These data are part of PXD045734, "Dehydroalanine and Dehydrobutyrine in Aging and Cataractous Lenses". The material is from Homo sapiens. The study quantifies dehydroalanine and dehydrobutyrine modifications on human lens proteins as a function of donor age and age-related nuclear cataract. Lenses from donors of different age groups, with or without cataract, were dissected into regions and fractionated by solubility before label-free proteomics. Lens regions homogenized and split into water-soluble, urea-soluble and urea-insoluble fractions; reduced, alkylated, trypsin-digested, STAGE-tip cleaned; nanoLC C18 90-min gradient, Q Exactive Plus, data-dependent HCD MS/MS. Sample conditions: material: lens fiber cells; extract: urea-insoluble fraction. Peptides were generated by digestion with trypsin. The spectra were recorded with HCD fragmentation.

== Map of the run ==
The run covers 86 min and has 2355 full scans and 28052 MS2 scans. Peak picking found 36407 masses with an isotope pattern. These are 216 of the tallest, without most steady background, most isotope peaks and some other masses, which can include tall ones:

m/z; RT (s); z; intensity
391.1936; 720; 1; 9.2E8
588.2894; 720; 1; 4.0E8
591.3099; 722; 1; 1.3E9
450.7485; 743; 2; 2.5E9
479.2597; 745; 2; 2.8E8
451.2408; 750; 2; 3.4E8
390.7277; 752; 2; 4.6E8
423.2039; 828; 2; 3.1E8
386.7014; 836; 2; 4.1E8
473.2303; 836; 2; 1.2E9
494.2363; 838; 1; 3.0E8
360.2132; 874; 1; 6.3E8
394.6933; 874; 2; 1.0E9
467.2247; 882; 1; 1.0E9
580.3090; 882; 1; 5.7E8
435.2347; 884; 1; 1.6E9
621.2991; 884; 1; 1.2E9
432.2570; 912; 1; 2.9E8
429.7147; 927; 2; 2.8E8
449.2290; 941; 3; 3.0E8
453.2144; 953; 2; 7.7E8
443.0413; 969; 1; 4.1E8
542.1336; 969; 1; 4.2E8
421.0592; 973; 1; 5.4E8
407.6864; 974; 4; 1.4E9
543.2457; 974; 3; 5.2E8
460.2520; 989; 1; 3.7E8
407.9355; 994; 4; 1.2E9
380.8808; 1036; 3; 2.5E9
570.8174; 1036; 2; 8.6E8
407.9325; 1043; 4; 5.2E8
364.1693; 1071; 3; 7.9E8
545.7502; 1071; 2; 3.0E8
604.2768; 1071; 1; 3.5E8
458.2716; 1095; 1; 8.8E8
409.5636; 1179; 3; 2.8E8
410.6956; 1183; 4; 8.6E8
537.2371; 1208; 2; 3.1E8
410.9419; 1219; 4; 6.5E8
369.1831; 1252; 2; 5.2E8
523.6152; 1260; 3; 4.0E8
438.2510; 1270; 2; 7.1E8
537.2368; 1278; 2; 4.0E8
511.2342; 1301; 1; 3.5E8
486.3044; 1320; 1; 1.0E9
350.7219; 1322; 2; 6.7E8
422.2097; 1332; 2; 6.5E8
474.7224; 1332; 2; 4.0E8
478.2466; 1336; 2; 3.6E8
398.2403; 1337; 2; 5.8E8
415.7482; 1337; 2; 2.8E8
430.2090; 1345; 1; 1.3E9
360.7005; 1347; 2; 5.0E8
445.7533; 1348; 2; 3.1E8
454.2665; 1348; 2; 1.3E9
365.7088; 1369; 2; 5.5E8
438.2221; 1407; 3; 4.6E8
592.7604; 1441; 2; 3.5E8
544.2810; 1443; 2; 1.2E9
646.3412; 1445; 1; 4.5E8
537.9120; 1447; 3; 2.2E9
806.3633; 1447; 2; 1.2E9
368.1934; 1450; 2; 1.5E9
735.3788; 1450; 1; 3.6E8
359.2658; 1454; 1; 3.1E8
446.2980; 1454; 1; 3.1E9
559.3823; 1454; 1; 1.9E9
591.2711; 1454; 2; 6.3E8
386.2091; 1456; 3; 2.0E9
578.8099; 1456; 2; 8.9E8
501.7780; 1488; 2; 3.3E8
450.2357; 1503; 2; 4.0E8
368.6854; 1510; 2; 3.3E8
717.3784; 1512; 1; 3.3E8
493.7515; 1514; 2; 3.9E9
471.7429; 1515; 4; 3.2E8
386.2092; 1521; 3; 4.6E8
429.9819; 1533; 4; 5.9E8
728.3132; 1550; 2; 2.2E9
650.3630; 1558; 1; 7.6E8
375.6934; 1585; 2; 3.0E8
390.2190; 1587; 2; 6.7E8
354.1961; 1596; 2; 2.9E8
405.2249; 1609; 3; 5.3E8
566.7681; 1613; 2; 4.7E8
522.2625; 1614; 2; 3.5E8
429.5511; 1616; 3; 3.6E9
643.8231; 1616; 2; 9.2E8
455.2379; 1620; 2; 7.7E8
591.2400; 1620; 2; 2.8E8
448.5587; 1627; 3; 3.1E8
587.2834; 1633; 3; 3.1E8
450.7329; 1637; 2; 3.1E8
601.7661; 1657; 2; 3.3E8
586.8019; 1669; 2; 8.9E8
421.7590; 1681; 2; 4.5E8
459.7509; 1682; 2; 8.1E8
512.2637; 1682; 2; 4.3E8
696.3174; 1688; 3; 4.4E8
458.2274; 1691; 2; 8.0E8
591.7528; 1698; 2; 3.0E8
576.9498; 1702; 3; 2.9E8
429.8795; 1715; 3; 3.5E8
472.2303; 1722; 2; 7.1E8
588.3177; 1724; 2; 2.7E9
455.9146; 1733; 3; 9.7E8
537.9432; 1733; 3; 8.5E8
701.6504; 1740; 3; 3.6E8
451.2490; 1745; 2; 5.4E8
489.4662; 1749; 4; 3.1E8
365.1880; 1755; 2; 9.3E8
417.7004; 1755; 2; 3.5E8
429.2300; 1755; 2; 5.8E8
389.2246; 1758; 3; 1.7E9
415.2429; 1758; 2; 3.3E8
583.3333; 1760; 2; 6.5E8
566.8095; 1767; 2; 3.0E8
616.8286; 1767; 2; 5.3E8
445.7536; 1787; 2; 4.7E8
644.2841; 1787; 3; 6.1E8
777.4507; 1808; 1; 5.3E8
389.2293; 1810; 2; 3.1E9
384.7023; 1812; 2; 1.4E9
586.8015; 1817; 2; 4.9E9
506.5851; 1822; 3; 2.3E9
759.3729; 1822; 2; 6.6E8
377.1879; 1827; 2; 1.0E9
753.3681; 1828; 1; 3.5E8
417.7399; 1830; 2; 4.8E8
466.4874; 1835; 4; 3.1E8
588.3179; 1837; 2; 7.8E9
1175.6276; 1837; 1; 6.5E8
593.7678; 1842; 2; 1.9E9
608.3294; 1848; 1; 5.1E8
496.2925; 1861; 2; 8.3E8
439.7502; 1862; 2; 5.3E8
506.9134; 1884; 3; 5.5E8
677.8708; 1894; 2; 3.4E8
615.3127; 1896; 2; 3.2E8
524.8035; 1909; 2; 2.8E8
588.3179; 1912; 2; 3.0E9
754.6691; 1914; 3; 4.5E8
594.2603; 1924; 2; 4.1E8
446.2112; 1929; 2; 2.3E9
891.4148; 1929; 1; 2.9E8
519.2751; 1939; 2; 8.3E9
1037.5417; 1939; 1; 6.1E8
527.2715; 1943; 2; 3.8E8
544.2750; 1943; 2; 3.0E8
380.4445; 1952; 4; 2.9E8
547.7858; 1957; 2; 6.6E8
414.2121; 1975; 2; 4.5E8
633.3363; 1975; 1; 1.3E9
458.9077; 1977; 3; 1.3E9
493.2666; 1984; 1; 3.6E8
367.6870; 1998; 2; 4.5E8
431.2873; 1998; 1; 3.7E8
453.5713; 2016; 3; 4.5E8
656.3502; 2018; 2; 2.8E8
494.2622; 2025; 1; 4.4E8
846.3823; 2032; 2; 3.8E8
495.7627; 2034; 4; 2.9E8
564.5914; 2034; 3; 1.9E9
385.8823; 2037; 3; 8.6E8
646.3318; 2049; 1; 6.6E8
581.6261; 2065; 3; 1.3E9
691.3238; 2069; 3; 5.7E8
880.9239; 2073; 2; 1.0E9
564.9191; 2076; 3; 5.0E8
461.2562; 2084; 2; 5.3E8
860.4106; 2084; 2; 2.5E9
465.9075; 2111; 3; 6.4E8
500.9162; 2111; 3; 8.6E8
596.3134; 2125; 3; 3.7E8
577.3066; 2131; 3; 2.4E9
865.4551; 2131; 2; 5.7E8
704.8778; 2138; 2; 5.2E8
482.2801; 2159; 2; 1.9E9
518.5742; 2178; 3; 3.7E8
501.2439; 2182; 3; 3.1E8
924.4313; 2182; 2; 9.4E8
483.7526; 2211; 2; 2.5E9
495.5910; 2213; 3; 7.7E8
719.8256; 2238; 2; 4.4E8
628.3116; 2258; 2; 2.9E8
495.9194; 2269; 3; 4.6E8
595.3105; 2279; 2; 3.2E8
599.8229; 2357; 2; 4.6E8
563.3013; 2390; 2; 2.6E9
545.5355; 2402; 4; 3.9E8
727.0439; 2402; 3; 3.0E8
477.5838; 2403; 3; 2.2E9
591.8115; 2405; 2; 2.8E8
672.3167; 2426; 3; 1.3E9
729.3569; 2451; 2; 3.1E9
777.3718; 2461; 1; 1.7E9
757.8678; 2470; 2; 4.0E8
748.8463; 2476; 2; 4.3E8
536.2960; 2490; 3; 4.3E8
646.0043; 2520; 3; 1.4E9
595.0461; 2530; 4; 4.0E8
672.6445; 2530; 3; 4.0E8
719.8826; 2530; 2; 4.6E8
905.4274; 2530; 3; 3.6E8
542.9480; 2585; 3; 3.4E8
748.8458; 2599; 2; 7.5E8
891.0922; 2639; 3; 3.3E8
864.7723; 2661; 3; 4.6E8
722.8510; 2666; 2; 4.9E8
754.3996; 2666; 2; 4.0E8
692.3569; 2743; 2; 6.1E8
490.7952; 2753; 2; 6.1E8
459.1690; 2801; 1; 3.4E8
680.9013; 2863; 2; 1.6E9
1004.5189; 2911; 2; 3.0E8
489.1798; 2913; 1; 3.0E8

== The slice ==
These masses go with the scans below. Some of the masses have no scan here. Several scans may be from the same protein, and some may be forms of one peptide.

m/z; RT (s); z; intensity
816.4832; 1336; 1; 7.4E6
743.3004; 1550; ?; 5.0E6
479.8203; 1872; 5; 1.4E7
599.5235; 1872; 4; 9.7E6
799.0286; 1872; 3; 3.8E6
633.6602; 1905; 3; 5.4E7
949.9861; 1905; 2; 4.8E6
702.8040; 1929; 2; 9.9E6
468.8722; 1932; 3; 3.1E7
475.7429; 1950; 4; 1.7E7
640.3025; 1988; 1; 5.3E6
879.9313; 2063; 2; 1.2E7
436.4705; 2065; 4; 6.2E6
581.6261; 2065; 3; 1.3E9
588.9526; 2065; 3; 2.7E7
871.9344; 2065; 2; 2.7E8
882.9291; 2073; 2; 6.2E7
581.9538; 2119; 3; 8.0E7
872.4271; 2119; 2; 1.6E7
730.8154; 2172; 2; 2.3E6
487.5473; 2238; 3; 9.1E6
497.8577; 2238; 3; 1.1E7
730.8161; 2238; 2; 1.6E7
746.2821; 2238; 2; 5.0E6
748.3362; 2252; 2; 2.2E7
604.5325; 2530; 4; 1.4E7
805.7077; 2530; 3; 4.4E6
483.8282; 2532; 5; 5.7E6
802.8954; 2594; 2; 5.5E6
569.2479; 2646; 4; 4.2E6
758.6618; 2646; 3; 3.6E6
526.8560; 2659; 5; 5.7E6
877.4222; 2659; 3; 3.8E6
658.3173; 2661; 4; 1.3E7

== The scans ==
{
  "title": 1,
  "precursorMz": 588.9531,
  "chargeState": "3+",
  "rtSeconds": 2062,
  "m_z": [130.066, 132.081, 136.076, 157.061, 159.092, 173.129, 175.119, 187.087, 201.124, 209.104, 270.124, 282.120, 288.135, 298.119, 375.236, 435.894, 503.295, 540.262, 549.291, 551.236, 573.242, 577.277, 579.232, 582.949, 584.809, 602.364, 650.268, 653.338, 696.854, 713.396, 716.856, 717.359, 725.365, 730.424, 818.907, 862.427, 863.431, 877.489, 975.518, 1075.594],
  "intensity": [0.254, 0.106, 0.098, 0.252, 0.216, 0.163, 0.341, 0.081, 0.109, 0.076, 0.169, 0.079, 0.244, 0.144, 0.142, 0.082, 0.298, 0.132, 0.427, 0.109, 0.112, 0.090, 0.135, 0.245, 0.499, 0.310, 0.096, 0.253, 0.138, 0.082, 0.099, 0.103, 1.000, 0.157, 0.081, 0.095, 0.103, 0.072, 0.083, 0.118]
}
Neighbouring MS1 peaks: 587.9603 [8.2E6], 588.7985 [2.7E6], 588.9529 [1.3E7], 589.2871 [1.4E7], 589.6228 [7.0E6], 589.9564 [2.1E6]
Ions assigned: no ion series assigned
Proposed peptides: unassigned

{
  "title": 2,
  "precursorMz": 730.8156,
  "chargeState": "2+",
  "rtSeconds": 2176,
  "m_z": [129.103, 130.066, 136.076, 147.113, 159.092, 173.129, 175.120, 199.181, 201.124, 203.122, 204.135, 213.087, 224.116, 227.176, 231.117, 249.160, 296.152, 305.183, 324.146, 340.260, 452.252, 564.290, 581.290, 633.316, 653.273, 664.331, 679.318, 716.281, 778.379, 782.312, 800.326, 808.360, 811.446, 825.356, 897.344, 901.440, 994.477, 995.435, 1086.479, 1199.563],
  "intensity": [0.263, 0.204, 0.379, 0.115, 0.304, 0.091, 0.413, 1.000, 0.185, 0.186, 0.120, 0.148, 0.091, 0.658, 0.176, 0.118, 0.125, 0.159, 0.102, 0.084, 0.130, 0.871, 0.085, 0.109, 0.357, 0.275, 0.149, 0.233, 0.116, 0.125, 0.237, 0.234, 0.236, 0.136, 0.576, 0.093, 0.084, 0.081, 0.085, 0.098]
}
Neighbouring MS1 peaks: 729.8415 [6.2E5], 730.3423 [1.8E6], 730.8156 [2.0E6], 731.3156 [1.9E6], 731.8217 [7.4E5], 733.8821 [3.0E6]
Ions assigned: 175.12 = y1 +R; 564.29 = y5; 679.32 = y6 +D; 808.36 = y7 +E; 231.12 = b2 +MV; 653.27 = b5 +VWD(+21.98); 782.31 = b6 +E; 897.34 = b7 +D; 203.12 = a2; 159.09 = Imm-W
Proposed peptides:
* MVVWDEDGFQGR and a sodium ion in place of a proton (+21.982 Da), position not fixed by the fragments | low
Protein: Beta-crystallin A4 (CRYBA4, P53673), if the peptide is right

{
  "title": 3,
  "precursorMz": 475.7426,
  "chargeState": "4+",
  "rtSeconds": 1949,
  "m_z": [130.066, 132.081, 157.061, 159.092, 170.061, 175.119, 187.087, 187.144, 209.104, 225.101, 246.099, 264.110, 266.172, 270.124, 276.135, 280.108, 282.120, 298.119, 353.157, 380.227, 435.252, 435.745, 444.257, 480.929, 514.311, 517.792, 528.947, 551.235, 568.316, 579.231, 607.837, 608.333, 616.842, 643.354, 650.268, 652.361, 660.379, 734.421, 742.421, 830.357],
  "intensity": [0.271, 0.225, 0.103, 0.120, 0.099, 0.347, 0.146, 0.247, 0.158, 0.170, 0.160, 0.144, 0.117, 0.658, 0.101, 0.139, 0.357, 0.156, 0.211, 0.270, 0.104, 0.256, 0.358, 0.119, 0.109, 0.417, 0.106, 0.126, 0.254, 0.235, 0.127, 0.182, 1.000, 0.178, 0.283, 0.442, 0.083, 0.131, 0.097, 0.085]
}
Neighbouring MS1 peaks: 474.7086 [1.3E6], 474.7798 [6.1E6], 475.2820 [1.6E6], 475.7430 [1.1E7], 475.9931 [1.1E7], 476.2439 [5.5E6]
Ions assigned: 175.12 = y1 +R; 266.17 = y4^2 +SIR; 660.38 = y5 +Q(+0.98); 380.23 = y6^2 +V; 444.26 = y7^2 +Q; 517.79 = y8^2 +F; 568.32 = y9^2 +T; 616.84 = y10^2 +P; 652.36 = y11^2 +A; 480.93 = y12^3 +H; 528.95 = y14^3 +GS; 514.31 = y4-17; 643.35 = y5-17; 742.42 = y6-17; 435.25 = y7-18^2; 435.75 = y7-17^2; 607.84 = y10-18^2; 608.33 = y10-17^2; 298.12 = b2-18; 579.23 = b5-18; 650.27 = b6-18; 209.10 = HA internal; 225.10 = SH internal; 264.11 = GSH-18 internal; 276.14 = FQ internal; 282.12 = GSH internal; 353.16 = GSHA internal; 159.09 = Imm-W
Proposed peptides:
* EWGSHAPTFQVQ(+0.98)SIRR | very high
Protein: Beta-crystallin A4 (CRYBA4, P53673)

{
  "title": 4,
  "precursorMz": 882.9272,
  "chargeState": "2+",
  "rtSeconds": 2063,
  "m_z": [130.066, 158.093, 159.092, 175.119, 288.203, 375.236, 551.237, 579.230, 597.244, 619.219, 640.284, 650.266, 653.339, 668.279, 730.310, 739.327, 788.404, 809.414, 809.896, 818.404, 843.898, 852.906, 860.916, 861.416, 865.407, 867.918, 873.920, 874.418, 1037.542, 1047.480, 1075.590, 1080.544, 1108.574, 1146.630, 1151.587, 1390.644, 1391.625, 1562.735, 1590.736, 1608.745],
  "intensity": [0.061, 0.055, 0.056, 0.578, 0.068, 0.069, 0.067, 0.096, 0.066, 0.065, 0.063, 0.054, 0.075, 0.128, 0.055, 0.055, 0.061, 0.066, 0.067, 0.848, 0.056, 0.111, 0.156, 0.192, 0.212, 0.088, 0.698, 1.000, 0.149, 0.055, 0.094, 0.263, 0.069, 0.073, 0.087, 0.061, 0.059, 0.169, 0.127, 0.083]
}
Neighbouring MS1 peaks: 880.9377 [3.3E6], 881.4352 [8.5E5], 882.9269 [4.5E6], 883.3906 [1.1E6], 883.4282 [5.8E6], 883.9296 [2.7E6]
Ions assigned: no ion series assigned
Proposed peptides: none found

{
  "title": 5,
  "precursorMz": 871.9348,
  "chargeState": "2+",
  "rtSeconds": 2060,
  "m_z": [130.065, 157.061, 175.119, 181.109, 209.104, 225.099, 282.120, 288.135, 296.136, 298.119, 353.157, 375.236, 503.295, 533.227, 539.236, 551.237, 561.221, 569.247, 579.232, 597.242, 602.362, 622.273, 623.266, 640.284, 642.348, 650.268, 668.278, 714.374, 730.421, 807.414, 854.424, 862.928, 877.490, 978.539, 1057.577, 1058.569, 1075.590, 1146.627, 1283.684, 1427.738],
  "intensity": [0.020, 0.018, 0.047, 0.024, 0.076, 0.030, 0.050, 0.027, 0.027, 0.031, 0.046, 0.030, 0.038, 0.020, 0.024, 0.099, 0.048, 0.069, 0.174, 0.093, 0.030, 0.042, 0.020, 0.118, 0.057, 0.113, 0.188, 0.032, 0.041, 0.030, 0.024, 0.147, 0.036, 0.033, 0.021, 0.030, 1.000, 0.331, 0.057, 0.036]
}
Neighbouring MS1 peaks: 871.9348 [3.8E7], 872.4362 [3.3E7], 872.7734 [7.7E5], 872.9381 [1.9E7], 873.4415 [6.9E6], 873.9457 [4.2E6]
Ions assigned: 175.12 = y1 +R; 375.24 = y3 +SI; 503.30 = y4 +Q; 602.36 = y5 +V; 730.42 = y6 +Q; 877.49 = y7 +F; 978.54 = y8 +T; 1075.59 = y9 +P; 1146.63 = y10 +A; 1283.68 = y11 +H; 642.35 = y11^2; 1427.74 = y13 +GS; 714.37 = y13^2; 807.41 = y14^2 +W; 597.24 = b5; 668.28 = b6 +A; 1057.58 = y9-18; 1058.57 = y9-17; 298.12 = b2-18; 579.23 = b5-18; 650.27 = b6-18; 288.14 = a2; 569.25 = a5; 640.28 = a6; 862.93 = precursor-18^2; 181.11 = HA-28 internal; 209.10 = HA internal; 225.10 = SH internal; 282.12 = GSH internal; 296.14 = SHA internal; 353.16 = GSHA internal
Proposed peptides:
* EWGSHAPTFQVQSIR | very high
Protein: Beta-crystallin A4 (CRYBA4, P53673)

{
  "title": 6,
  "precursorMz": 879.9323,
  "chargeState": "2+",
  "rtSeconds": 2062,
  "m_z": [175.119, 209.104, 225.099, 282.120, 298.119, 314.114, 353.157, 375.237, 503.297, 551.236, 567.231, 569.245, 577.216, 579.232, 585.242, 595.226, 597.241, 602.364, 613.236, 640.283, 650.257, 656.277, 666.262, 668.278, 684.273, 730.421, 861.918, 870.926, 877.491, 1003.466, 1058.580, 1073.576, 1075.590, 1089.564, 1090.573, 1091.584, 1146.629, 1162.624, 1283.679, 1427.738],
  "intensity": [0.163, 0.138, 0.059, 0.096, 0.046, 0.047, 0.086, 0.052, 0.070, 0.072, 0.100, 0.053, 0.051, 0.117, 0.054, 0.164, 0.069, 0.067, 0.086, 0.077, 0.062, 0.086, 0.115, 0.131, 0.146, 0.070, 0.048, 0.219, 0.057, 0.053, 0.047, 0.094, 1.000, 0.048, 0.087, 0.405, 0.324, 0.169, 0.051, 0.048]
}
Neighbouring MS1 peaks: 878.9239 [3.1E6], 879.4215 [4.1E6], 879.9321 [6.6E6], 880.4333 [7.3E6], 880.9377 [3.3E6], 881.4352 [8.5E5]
Relative to scan 5, this peptide measures about 16.00 Da heavier. Recurring here: scan 5's y4, y5, y6, y7, y9, y10, y11 and y13. Shifted by that mass: that scan's b5 to 613.24, b6 to 684.27.
Ions assigned: 175.12 = y1 +R; 375.24 = y3 +SI; 503.30 = y4 +Q; 602.36 = y5 +V; 730.42 = y6 +Q; 877.49 = y7 +F; 1075.59 = y9 +PT; 1146.63 = y10 +A; 1283.68 = y11 +H; 1427.74 = y13 +GS; 613.24 = b5; 684.27 = b6 +A; 314.11 = b2-18; 595.23 = b5-18; 666.26 = b6-18; 585.24 = a5; 656.28 = a6; 870.93 = precursor-18^2; 209.10 = HA internal; 225.10 = SH internal; 282.12 = GSH internal; 353.16 = GSHA internal
Proposed peptides:
* EW(+15.99)GSHAPTFQVQSIR | moderate
Protein: Beta-crystallin A4 (CRYBA4, P53673), if the peptide is right

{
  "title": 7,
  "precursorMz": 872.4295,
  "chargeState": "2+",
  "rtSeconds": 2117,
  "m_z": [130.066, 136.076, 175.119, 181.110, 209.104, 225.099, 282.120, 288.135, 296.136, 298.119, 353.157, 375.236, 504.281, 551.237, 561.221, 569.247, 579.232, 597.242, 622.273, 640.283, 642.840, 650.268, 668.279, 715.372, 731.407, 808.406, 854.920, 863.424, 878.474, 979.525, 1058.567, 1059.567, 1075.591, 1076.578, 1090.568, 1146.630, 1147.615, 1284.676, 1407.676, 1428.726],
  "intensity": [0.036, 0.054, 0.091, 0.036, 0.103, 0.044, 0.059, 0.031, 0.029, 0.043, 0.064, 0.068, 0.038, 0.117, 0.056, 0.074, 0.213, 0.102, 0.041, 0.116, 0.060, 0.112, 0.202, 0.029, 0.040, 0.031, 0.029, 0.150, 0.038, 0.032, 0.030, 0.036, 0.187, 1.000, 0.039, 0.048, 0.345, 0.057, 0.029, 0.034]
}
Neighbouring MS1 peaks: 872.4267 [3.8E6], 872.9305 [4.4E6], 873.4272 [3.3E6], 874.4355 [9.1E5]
Against scan 5, this peptide measures about 0.99 Da heavier. Recurring here: scan 5's b5, b6, y1 and y3. Shifted by that mass: scan 5's y4 to 504.28, y6 to 731.41, y7 to 878.47, y8 to 979.53, y9 to 1076.58.
Ions assigned: 175.12 = y1 +R; 375.24 = y3 +SI; 504.28 = y4 +Q(+0.98); 731.41 = y6 +QV; 878.47 = y7 +F; 979.53 = y8 +T; 1076.58 = y9 +P; 1147.62 = y10 +A; 1284.68 = y11 +H; 642.84 = y11^2; 1428.73 = y13 +GS; 597.24 = b5; 668.28 = b6 +A; 1058.57 = y9-18; 298.12 = b2-18; 579.23 = b5-18; 650.27 = b6-18; 288.14 = a2; 569.25 = a5; 640.28 = a6; 863.42 = precursor-18^2; 181.11 = HA-28 internal; 209.10 = HA internal; 225.10 = SH internal; 282.12 = GSH internal; 296.14 = SHA internal; 353.16 = GSHA internal; 1059.57 = y9-18 isotope
Proposed peptides:
* EWGSHAPTFQVQ(+0.98)SIR | high
Protein: Beta-crystallin A4 (CRYBA4, P53673)

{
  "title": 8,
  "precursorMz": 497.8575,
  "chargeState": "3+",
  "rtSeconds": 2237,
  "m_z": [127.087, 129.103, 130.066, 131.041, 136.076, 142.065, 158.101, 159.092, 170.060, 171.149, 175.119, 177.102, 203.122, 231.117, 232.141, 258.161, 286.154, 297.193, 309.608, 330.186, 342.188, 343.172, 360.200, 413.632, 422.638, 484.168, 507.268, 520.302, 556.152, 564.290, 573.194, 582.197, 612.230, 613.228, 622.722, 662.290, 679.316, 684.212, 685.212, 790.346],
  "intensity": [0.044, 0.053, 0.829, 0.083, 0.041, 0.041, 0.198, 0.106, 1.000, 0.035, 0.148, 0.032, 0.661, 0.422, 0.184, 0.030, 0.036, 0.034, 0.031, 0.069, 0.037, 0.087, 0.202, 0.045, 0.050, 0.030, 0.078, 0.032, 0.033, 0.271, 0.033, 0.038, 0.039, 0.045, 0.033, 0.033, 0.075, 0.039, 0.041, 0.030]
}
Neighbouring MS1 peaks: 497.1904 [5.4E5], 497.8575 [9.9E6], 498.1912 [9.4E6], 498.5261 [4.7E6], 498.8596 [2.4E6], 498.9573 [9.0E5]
Ions assigned: 175.12 = y1 +R; 232.14 = y2 +G; 360.20 = y3 +Q; 507.27 = y4 +F; 564.29 = y5 +G; 679.32 = y6 +D; 231.12 = b2 +MV; 330.19 = b3 +V; 342.19 = y3-18; 343.17 = y3-17; 662.29 = y6-17; 790.35 = y7-18; 203.12 = a2; 258.16 = VW-28 internal; 286.15 = VW internal; 159.09 = Imm-W
Proposed peptides:
* MVVWDEDGFQGR, carrying an iron(III) ion in place of three protons (+52.911 Da) at an undetermined site | high
Protein: Beta-crystallin A4 (CRYBA4, P53673)

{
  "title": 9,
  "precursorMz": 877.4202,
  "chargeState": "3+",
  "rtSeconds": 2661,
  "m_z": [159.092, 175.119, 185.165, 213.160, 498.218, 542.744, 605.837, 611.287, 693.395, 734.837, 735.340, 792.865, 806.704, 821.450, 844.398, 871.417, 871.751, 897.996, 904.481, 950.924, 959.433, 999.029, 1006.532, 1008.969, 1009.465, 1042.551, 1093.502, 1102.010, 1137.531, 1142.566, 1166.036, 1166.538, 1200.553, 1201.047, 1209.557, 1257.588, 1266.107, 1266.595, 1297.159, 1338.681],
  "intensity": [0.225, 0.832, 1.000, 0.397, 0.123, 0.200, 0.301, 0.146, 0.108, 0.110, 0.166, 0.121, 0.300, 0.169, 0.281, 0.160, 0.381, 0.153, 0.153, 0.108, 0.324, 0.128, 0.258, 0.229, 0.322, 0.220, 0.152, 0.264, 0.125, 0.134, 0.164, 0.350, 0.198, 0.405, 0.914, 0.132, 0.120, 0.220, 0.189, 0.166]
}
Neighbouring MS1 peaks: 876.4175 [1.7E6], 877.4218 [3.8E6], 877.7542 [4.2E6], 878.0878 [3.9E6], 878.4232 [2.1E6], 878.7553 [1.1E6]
Ions assigned: 175.12 = y1 +R; 693.40 = y5; 821.45 = y6 +Q; 1006.53 = y8 +GQ; 1338.68 = y11 +GFQ; 959.43 = y16^2; 1008.97 = y17^2 +V; 1102.01 = y18^2 +W; 1137.53 = y19^2 +A; 1166.04 = y20^2 +G; 1209.56 = y21^2 +S; 806.70 = y21^3; 844.40 = y22^3 +L; 213.16 = b2 +VL; 950.92 = y16-17^2; 1093.50 = y18-17^2; 1200.55 = y21-18^2; 1201.05 = y21-17^2; 1257.59 = y22-17^2; 185.17 = a2; 871.42 = precursor-18^3; 871.75 = precursor-17^3; 159.09 = Imm-W; 1009.47 = y17^2 isotope; 1166.54 = y20^2 isotope
Proposed peptides:
* VLSGAWVGFEHAGFQGQQYILER and a calcium ion in place of two protons (+37.947 Da), position not fixed by the fragments | high
Protein: Beta-crystallin A4 (CRYBA4, P53673)

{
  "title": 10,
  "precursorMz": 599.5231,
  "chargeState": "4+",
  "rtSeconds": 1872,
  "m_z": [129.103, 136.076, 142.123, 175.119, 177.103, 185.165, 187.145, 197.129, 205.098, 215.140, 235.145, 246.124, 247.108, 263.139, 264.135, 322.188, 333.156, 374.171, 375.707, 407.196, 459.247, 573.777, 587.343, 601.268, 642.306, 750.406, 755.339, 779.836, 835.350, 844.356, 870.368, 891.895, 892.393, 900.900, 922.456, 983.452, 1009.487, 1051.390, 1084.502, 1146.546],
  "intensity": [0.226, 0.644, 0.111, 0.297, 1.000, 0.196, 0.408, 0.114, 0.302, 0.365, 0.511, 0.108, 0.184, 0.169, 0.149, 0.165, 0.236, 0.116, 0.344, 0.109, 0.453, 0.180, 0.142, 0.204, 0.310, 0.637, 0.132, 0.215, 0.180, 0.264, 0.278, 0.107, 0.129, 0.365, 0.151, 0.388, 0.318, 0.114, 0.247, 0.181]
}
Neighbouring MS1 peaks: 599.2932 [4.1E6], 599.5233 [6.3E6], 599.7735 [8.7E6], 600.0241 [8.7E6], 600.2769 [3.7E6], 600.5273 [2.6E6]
Ions assigned: 175.12 = y1 +R; 322.19 = y2 +F; 459.25 = y3 +H; 587.34 = y4 +K; 750.41 = y5 +Y; 375.71 = y5^2; 922.46 = y7 +GD; 1009.49 = y8 +S; 1146.55 = y9 +H; 573.78 = y9^2; 642.31 = y10^2 +H; 779.84 = y12^2 +C(+57.02)D; 844.36 = y13^2 +E; 900.90 = y14^2 +L; 205.10 = b2 +GF; 333.16 = b3 +Q; 835.35 = y13-18^2; 891.90 = y14-18^2; 892.39 = y14-17^2; 177.10 = a2; 235.15 = YV-28 internal; 263.14 = YV internal; 407.20 = DYK internal; 136.08 = Imm-Y
Proposed peptides:
* GFQYVLEC(+57.02)DHHSGDYKHFR | very high
Protein: Beta-crystallin A4 (CRYBA4, P53673)

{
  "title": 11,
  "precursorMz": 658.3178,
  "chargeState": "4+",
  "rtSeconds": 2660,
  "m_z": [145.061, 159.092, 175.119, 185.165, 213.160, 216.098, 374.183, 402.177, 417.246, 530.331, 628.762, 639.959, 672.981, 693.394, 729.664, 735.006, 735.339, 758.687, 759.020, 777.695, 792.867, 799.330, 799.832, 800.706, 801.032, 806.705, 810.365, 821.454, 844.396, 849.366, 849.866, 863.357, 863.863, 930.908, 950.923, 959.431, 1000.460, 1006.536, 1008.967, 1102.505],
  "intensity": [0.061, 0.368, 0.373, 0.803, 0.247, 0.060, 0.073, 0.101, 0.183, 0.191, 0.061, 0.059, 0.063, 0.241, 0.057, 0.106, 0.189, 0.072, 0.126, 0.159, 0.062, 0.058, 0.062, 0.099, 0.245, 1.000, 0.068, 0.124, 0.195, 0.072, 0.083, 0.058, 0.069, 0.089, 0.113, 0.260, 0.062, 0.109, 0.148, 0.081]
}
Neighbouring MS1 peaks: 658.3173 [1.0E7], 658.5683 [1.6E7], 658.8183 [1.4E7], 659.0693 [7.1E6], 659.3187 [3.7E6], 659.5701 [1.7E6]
Same neutral mass as scan 9, at another charge and at about the same time. Recurring here: scan 9's y1, y5, y6, y8, y16^2, y17^2, y21^3 and y22^3.
Ions assigned: 175.12 = y1 +R; 417.25 = y3 +LE; 530.33 = y4 +I; 693.39 = y5 +Y; 821.45 = y6 +Q; 1006.54 = y8 +GQ; 959.43 = y16^2; 639.96 = y16^3; 1008.97 = y17^2 +V; 672.98 = y17^3; 735.01 = y18^3 +W; 758.69 = y19^3 +A; 777.70 = y20^3 +G; 806.71 = y21^3 +S; 844.40 = y22^3 +L; 213.16 = b2 +VL; 950.92 = y16-17^2; 1000.46 = y17-17^2; 185.17 = a2; 145.06 = SG internal; 216.10 = SGA internal; 402.18 = SGAW internal; 159.09 = Imm-W; 735.34 = y18^3 isotope; 759.02 = y19^3 isotope
Proposed peptides:
* VLSGAWVGFEHAGFQGQQYILER plus a calcium ion in place of two protons (+37.947 Da), site not determined | high
Protein: Beta-crystallin A4 (CRYBA4, P53673)

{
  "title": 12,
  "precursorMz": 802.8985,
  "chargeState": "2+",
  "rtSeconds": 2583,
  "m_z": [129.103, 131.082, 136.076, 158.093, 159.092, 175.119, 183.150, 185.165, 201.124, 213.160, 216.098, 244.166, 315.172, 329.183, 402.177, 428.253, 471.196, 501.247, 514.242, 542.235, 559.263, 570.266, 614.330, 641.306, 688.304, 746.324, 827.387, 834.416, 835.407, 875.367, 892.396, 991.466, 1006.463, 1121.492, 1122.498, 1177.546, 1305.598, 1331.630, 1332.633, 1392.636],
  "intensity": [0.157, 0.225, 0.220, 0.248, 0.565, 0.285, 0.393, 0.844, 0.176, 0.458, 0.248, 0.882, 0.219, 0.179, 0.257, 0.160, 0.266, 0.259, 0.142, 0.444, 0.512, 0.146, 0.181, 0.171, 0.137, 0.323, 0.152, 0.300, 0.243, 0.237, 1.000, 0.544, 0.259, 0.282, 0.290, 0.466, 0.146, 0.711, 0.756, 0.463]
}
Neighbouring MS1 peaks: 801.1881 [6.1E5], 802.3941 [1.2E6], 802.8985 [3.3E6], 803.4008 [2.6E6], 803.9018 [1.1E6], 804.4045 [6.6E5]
Ions assigned: 559.26 = y5; 688.30 = y6 +E; 892.40 = y8 +GF; 991.47 = y9 +V; 1177.55 = y10 +W; 1305.60 = y12 +GA; 1392.64 = y13 +S; 213.16 = b2 +VL; 428.25 = b5 +SGA; 614.33 = b6 +W; 542.24 = y5-17; 875.37 = y8-17; 185.17 = a2; 201.12 = LS internal; 216.10 = SGA internal; 329.18 = LSGA internal; 402.18 = SGAW internal; 471.20 = GFEH internal; 159.09 = Imm-W
Proposed peptides:
* VLSGAWVGFEHAGFQ | very high
Protein: Beta-crystallin A4 (CRYBA4, P53673)

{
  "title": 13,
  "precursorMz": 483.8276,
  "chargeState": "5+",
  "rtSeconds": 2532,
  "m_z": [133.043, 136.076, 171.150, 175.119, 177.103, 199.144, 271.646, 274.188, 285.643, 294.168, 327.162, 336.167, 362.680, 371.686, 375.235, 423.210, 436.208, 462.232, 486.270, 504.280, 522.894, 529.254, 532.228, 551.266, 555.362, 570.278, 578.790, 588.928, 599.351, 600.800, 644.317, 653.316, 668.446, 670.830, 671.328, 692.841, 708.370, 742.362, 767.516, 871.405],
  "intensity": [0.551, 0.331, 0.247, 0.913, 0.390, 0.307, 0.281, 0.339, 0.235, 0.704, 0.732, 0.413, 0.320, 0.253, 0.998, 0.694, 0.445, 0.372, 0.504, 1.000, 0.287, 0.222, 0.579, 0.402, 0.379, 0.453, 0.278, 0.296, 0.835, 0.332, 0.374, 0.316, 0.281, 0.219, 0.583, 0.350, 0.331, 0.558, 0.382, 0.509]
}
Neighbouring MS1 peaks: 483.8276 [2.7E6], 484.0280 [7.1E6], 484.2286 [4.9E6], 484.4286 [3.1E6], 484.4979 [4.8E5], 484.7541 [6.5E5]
Ions assigned: 175.12 = y1 +R; 274.19 = y2 +V; 375.24 = y3 +T; 504.28 = y4 +E; 708.37 = y6 +GF; 551.27 = y9^2 +LE(+37.95)L; 600.80 = y10^2 +V; 644.32 = y11^2 +S; 692.84 = y12^2 +P; 294.17 = b2 +RH; 423.21 = b3 +E; 570.28 = b4 +F; 285.64 = b4^2; 671.33 = b5 +T; 336.17 = b5^2; 742.36 = b6 +A; 371.69 = b6^2; 871.41 = b7 +E; 436.21 = b7^2; 532.23 = b13^3; 588.93 = b15^3 +LG; 486.27 = y4-18; 653.32 = b5-18; 327.16 = b5-18^2; 362.68 = b6-18^2; 133.04 = Imm-C(cam)
Proposed peptides:
* RHEFTAEC(+57.02)PSVLELGFETVR, carrying a calcium ion in place of two protons (+37.947 Da) at an undetermined site | high
Protein: Beta-crystallin A4 (CRYBA4, P53673)

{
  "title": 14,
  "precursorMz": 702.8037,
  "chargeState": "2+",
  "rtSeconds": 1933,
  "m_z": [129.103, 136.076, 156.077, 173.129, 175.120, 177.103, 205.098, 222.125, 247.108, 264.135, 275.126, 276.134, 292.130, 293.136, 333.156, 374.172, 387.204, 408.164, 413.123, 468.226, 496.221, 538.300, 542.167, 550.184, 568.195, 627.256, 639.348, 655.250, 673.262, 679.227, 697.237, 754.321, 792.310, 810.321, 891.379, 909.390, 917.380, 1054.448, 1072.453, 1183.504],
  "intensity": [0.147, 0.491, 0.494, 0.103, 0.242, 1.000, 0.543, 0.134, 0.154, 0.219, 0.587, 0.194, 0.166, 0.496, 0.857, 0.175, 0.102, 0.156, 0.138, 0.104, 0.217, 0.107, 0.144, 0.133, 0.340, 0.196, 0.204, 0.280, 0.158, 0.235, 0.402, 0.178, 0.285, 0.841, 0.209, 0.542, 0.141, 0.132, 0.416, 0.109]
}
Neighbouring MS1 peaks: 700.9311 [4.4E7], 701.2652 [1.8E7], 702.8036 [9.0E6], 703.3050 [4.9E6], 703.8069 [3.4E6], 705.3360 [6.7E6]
Relative to scan 10, this peptide measures about 990.47 Da lighter. Shared peaks include that scan's b2 and b3. Shifted by that mass: scan 10's y9 to 156.08 (y1 here).
Ions assigned: 156.08 = y1 +H; 293.14 = y2 +H; 408.16 = y3 +D; 568.20 = y4 +C(+57.02); 697.24 = y5 +E; 810.32 = y6 +L; 909.39 = y7 +V; 1072.45 = y8 +Y; 205.10 = b2 +GF; 333.16 = b3 +Q; 496.22 = b4 +Y; 275.13 = y2-18; 550.18 = y4-18; 679.23 = y5-18; 792.31 = y6-18; 891.38 = y7-18; 1054.45 = y8-18; 177.10 = a2; 468.23 = a4; 264.14 = QY-28 internal; 276.13 = FQ internal; 292.13 = QY internal; 413.12 = C(+57.02)DH internal; 542.17 = EC(+57.02)DH internal; 136.08 = Imm-Y
Proposed peptides:
* GFQYVLEC(+57.02)DHH | very high
Protein: Beta-crystallin A4 (CRYBA4, P53673)

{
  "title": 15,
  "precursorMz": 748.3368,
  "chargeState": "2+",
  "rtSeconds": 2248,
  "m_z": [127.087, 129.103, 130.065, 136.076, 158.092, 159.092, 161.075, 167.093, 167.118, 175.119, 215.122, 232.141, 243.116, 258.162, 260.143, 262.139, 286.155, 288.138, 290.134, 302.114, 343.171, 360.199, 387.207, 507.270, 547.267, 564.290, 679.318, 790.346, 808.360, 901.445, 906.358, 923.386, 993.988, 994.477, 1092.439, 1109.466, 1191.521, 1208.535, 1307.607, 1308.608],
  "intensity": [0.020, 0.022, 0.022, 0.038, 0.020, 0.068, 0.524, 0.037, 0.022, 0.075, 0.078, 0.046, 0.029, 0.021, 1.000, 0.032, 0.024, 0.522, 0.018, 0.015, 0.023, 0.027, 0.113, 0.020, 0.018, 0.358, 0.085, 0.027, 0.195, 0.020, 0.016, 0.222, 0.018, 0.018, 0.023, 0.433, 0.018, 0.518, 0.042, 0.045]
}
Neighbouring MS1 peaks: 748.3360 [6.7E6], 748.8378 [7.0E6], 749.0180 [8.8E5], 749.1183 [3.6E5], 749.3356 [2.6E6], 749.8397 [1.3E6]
Against scan 8, the neutral mass is about 4.11 Da heavier. The peaks in common include that scan's y1, y2, y3, y4, y5 and y6.
Ions assigned: 175.12 = y1 +R; 232.14 = y2 +G; 360.20 = y3 +Q; 507.27 = y4 +F; 564.29 = y5 +G; 679.32 = y6 +D; 808.36 = y7 +E; 923.39 = y8 +D; 1109.47 = y9 +W; 1208.54 = y10 +V; 1307.61 = y11 +V; 288.14 = b2 +(+57.02)-MV; 387.21 = b3 +V; 158.09 = y1-17; 343.17 = y3-17; 547.27 = y5-17; 790.35 = y7-18; 906.36 = y8-17; 1092.44 = y9-17; 161.08 = a1; 260.14 = a2; 258.16 = VW-28 internal; 286.16 = VW internal; 302.11 = WD internal; 159.09 = Imm-W; 1308.61 = y11 isotope
Proposed peptides:
* (+57.02)-MVVWDEDGFQGR | high
* M(+57.02)VVWDEDGFQGR | very low
The doubt is over which residue is modified.
Protein: Beta-crystallin A4 (CRYBA4, P53673)

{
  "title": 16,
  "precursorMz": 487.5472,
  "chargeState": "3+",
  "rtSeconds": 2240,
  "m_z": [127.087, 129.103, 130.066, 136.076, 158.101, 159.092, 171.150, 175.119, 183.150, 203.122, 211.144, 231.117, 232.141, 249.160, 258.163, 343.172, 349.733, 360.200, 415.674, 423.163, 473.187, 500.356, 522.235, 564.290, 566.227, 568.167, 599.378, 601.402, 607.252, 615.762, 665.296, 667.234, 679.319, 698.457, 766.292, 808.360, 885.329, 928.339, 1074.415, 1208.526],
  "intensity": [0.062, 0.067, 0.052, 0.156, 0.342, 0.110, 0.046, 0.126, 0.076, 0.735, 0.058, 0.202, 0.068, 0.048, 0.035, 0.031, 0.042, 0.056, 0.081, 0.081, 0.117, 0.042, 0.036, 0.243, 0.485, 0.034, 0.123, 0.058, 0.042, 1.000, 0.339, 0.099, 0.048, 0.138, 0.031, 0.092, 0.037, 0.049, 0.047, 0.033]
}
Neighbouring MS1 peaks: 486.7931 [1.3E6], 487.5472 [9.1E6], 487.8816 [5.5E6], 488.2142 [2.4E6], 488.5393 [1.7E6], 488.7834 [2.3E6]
Compared with scan 15, this peptide measures about 35.04 Da lighter. Recurring here: scan 15's y1, y2, y3, y5, y6 and y7.
Ions assigned: 175.12 = y1 +R; 232.14 = y2 +G; 360.20 = y3 +Q; 564.29 = y5 +GF; 679.32 = y6 +D; 808.36 = y7 +E; 473.19 = y8^2 +D(+21.98); 566.23 = y9^2 +W; 615.76 = y10^2 +V; 665.30 = y11^2 +V; 231.12 = b2 +MV; 343.17 = y3-17; 928.34 = y8-17; 607.25 = y10-17^2; 203.12 = a2; 423.16 = VWD(+21.98) internal; 522.24 = VVWD(+21.98) internal; 568.17 = WD(+21.98)ED internal; 159.09 = Imm-W
Proposed peptides:
* MVVWDEDGFQGR plus a sodium ion in place of a proton (+21.982 Da), site not determined | high
Protein: Beta-crystallin A4 (CRYBA4, P53673)

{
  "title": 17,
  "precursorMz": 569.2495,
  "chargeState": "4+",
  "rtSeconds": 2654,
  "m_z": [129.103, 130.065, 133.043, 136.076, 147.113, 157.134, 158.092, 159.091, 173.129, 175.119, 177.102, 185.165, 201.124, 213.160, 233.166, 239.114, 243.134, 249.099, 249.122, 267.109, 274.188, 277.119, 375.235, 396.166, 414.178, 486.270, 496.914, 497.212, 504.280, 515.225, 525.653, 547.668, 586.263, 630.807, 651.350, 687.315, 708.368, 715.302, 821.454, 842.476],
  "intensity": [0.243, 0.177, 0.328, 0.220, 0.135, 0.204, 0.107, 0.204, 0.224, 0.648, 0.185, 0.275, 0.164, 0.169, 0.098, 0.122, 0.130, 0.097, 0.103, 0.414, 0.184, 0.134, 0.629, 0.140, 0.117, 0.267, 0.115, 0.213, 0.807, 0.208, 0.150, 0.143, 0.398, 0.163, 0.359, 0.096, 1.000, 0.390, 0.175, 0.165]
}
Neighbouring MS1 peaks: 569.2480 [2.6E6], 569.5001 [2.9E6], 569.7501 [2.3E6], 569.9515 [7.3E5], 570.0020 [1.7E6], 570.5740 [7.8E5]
Against scan 13, the neutral mass is about 141.13 Da lighter. The peaks in common include scan 13's y1, y2, y3, y4 and y6.
Ions assigned: 175.12 = y1 +R; 274.19 = y2 +V; 375.24 = y3 +T; 504.28 = y4 +E; 651.35 = y5 +F; 708.37 = y6 +G; 821.45 = y7 +L; 267.11 = b2 +HE; 414.18 = b3 +F; 515.23 = b4 +T; 586.26 = b5 +A; 158.09 = y1-17; 486.27 = y4-18; 249.10 = b2-18; 396.17 = b3-18; 497.21 = b4-18; 547.67 = b9-18^2; 239.11 = a2; 173.13 = TV-28 internal; 185.17 = VL-28 internal; 201.12 = TV internal; 213.16 = VL internal; 243.13 = LE internal; 249.12 = FT internal; 277.12 = EF internal; 133.04 = Imm-C(cam)
Proposed peptides:
* HEFTAEC(+57.02)PSVLELGFETVR + an iron(III) ion in place of three protons (+52.911 Da) (site open) | high
Protein: Beta-crystallin A4 (CRYBA4, P53673)

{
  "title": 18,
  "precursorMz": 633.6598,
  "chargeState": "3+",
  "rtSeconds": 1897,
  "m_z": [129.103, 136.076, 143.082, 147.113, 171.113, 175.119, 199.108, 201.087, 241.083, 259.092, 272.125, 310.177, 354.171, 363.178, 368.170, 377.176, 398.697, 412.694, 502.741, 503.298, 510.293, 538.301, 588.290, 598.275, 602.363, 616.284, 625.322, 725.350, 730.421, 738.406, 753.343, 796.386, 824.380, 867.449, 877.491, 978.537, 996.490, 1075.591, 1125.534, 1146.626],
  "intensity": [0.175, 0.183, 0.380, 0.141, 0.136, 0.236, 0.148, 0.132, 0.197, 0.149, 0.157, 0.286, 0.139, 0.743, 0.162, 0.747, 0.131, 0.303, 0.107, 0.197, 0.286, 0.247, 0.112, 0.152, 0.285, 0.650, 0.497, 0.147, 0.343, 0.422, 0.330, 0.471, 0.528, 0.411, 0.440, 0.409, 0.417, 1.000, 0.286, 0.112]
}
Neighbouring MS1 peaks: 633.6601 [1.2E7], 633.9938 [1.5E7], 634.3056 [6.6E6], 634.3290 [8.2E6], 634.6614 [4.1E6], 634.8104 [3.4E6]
Against scan 5, the neutral mass is about 156.10 Da heavier. Recurring here: scan 5's y1, y4, y5, y6, y7, y8, y9 and y10. Moved by the same mass: scan 5's b5 to 753.34 (b6 here), b6 to 824.38 (b7 here).
Ions assigned: 175.12 = y1 +R; 503.30 = y4 +QSI; 602.36 = y5 +V; 730.42 = y6 +Q; 877.49 = y7 +F; 978.54 = y8 +T; 1075.59 = y9 +P; 538.30 = y9^2; 1146.63 = y10 +A; 616.28 = b5; 753.34 = b6 +H; 377.18 = b6^2; 824.38 = b7 +A; 412.69 = b7^2; 598.28 = b5-18; 368.17 = b6-18^2; 502.74 = b9-18^2; 588.29 = a5; 725.35 = a6; 796.39 = a7; 171.11 = PT-28 internal; 199.11 = PT internal
Proposed peptides:
* REWGSHAPTFQVQSIR | very high
Protein: Beta-crystallin A4 (CRYBA4, P53673)

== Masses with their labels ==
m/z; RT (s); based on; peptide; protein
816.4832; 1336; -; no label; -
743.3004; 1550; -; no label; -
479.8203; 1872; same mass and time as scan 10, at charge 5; GFQYVLEC(+57.02)DHHSGDYKHFR; CRYBA4
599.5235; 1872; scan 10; GFQYVLEC(+57.02)DHHSGDYKHFR; CRYBA4
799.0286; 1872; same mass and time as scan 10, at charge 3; GFQYVLEC(+57.02)DHHSGDYKHFR; CRYBA4
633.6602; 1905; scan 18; REWGSHAPTFQVQSIR; CRYBA4
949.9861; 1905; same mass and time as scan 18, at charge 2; REWGSHAPTFQVQSIR; CRYBA4
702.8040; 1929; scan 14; GFQYVLEC(+57.02)DHH; CRYBA4
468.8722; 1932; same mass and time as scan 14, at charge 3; GFQYVLEC(+57.02)DHH; CRYBA4
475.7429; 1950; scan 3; EWGSHAPTFQVQ(+0.98)SIRR; CRYBA4
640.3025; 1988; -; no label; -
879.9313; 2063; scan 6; EW(+15.99)GSHAPTFQVQSIR (uncertain); CRYBA4, if the peptide is right
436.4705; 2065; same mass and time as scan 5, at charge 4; EWGSHAPTFQVQSIR; CRYBA4
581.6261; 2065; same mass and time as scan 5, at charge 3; EWGSHAPTFQVQSIR; CRYBA4
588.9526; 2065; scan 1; no label; -
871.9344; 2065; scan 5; EWGSHAPTFQVQSIR; CRYBA4
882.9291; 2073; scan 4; no label; -
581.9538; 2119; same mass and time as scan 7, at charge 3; EWGSHAPTFQVQ(+0.98)SIR; CRYBA4
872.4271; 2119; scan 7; EWGSHAPTFQVQ(+0.98)SIR; CRYBA4
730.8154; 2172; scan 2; MVVWDEDGFQGR, carrying a sodium ion in place of a proton (+21.982 Da) at an undetermined site (only a guess); CRYBA4, if the peptide is right
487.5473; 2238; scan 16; MVVWDEDGFQGR, carrying a sodium ion in place of a proton (+21.982 Da) at an undetermined site; CRYBA4
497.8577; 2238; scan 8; MVVWDEDGFQGR with an iron(III) ion in place of three protons (+52.911 Da); the site is not settled; CRYBA4
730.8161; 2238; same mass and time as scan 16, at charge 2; MVVWDEDGFQGR, carrying a sodium ion in place of a proton (+21.982 Da) at an undetermined site; CRYBA4
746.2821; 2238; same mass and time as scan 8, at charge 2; MVVWDEDGFQGR with an iron(III) ion in place of three protons (+52.911 Da); the site is not settled; CRYBA4
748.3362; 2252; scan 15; (+57.02)-MVVWDEDGFQGR (site uncertain); CRYBA4
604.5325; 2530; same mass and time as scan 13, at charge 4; RHEFTAEC(+57.02)PSVLELGFETVR with a calcium ion in place of two protons (+37.947 Da) (unlocalised); CRYBA4
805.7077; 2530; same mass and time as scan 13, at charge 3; RHEFTAEC(+57.02)PSVLELGFETVR with a calcium ion in place of two protons (+37.947 Da); the site is not settled; CRYBA4
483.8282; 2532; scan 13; RHEFTAEC(+57.02)PSVLELGFETVR and a calcium ion in place of two protons (+37.947 Da), position not fixed by the fragments; CRYBA4
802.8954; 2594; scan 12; VLSGAWVGFEHAGFQ; CRYBA4
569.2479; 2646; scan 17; HEFTAEC(+57.02)PSVLELGFETVR with an iron(III) ion in place of three protons (+52.911 Da) (unlocalised); CRYBA4
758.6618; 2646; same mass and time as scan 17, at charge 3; HEFTAEC(+57.02)PSVLELGFETVR + an iron(III) ion in place of three protons (+52.911 Da) (site open); CRYBA4
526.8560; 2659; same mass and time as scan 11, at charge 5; VLSGAWVGFEHAGFQGQQYILER with a calcium ion in place of two protons (+37.947 Da); the site is not settled; CRYBA4
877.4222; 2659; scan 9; VLSGAWVGFEHAGFQGQQYILER with a calcium ion in place of two protons (+37.947 Da); the site is not settled; CRYBA4
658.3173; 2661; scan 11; VLSGAWVGFEHAGFQGQQYILER with a calcium ion in place of two protons (+37.947 Da) (unlocalised); CRYBA4

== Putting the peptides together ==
- Scans 3, 5, 7, 8, 9, 10, 11, 12, 13, 14, 15, 16, 17 and 18: 10 peptides of Beta-crystallin A4 (CRYBA4, P53673). These scans cover residues 14-45, 49-71 and 159-193 of its 196 residues. Scans 2 and 6 may belong here too.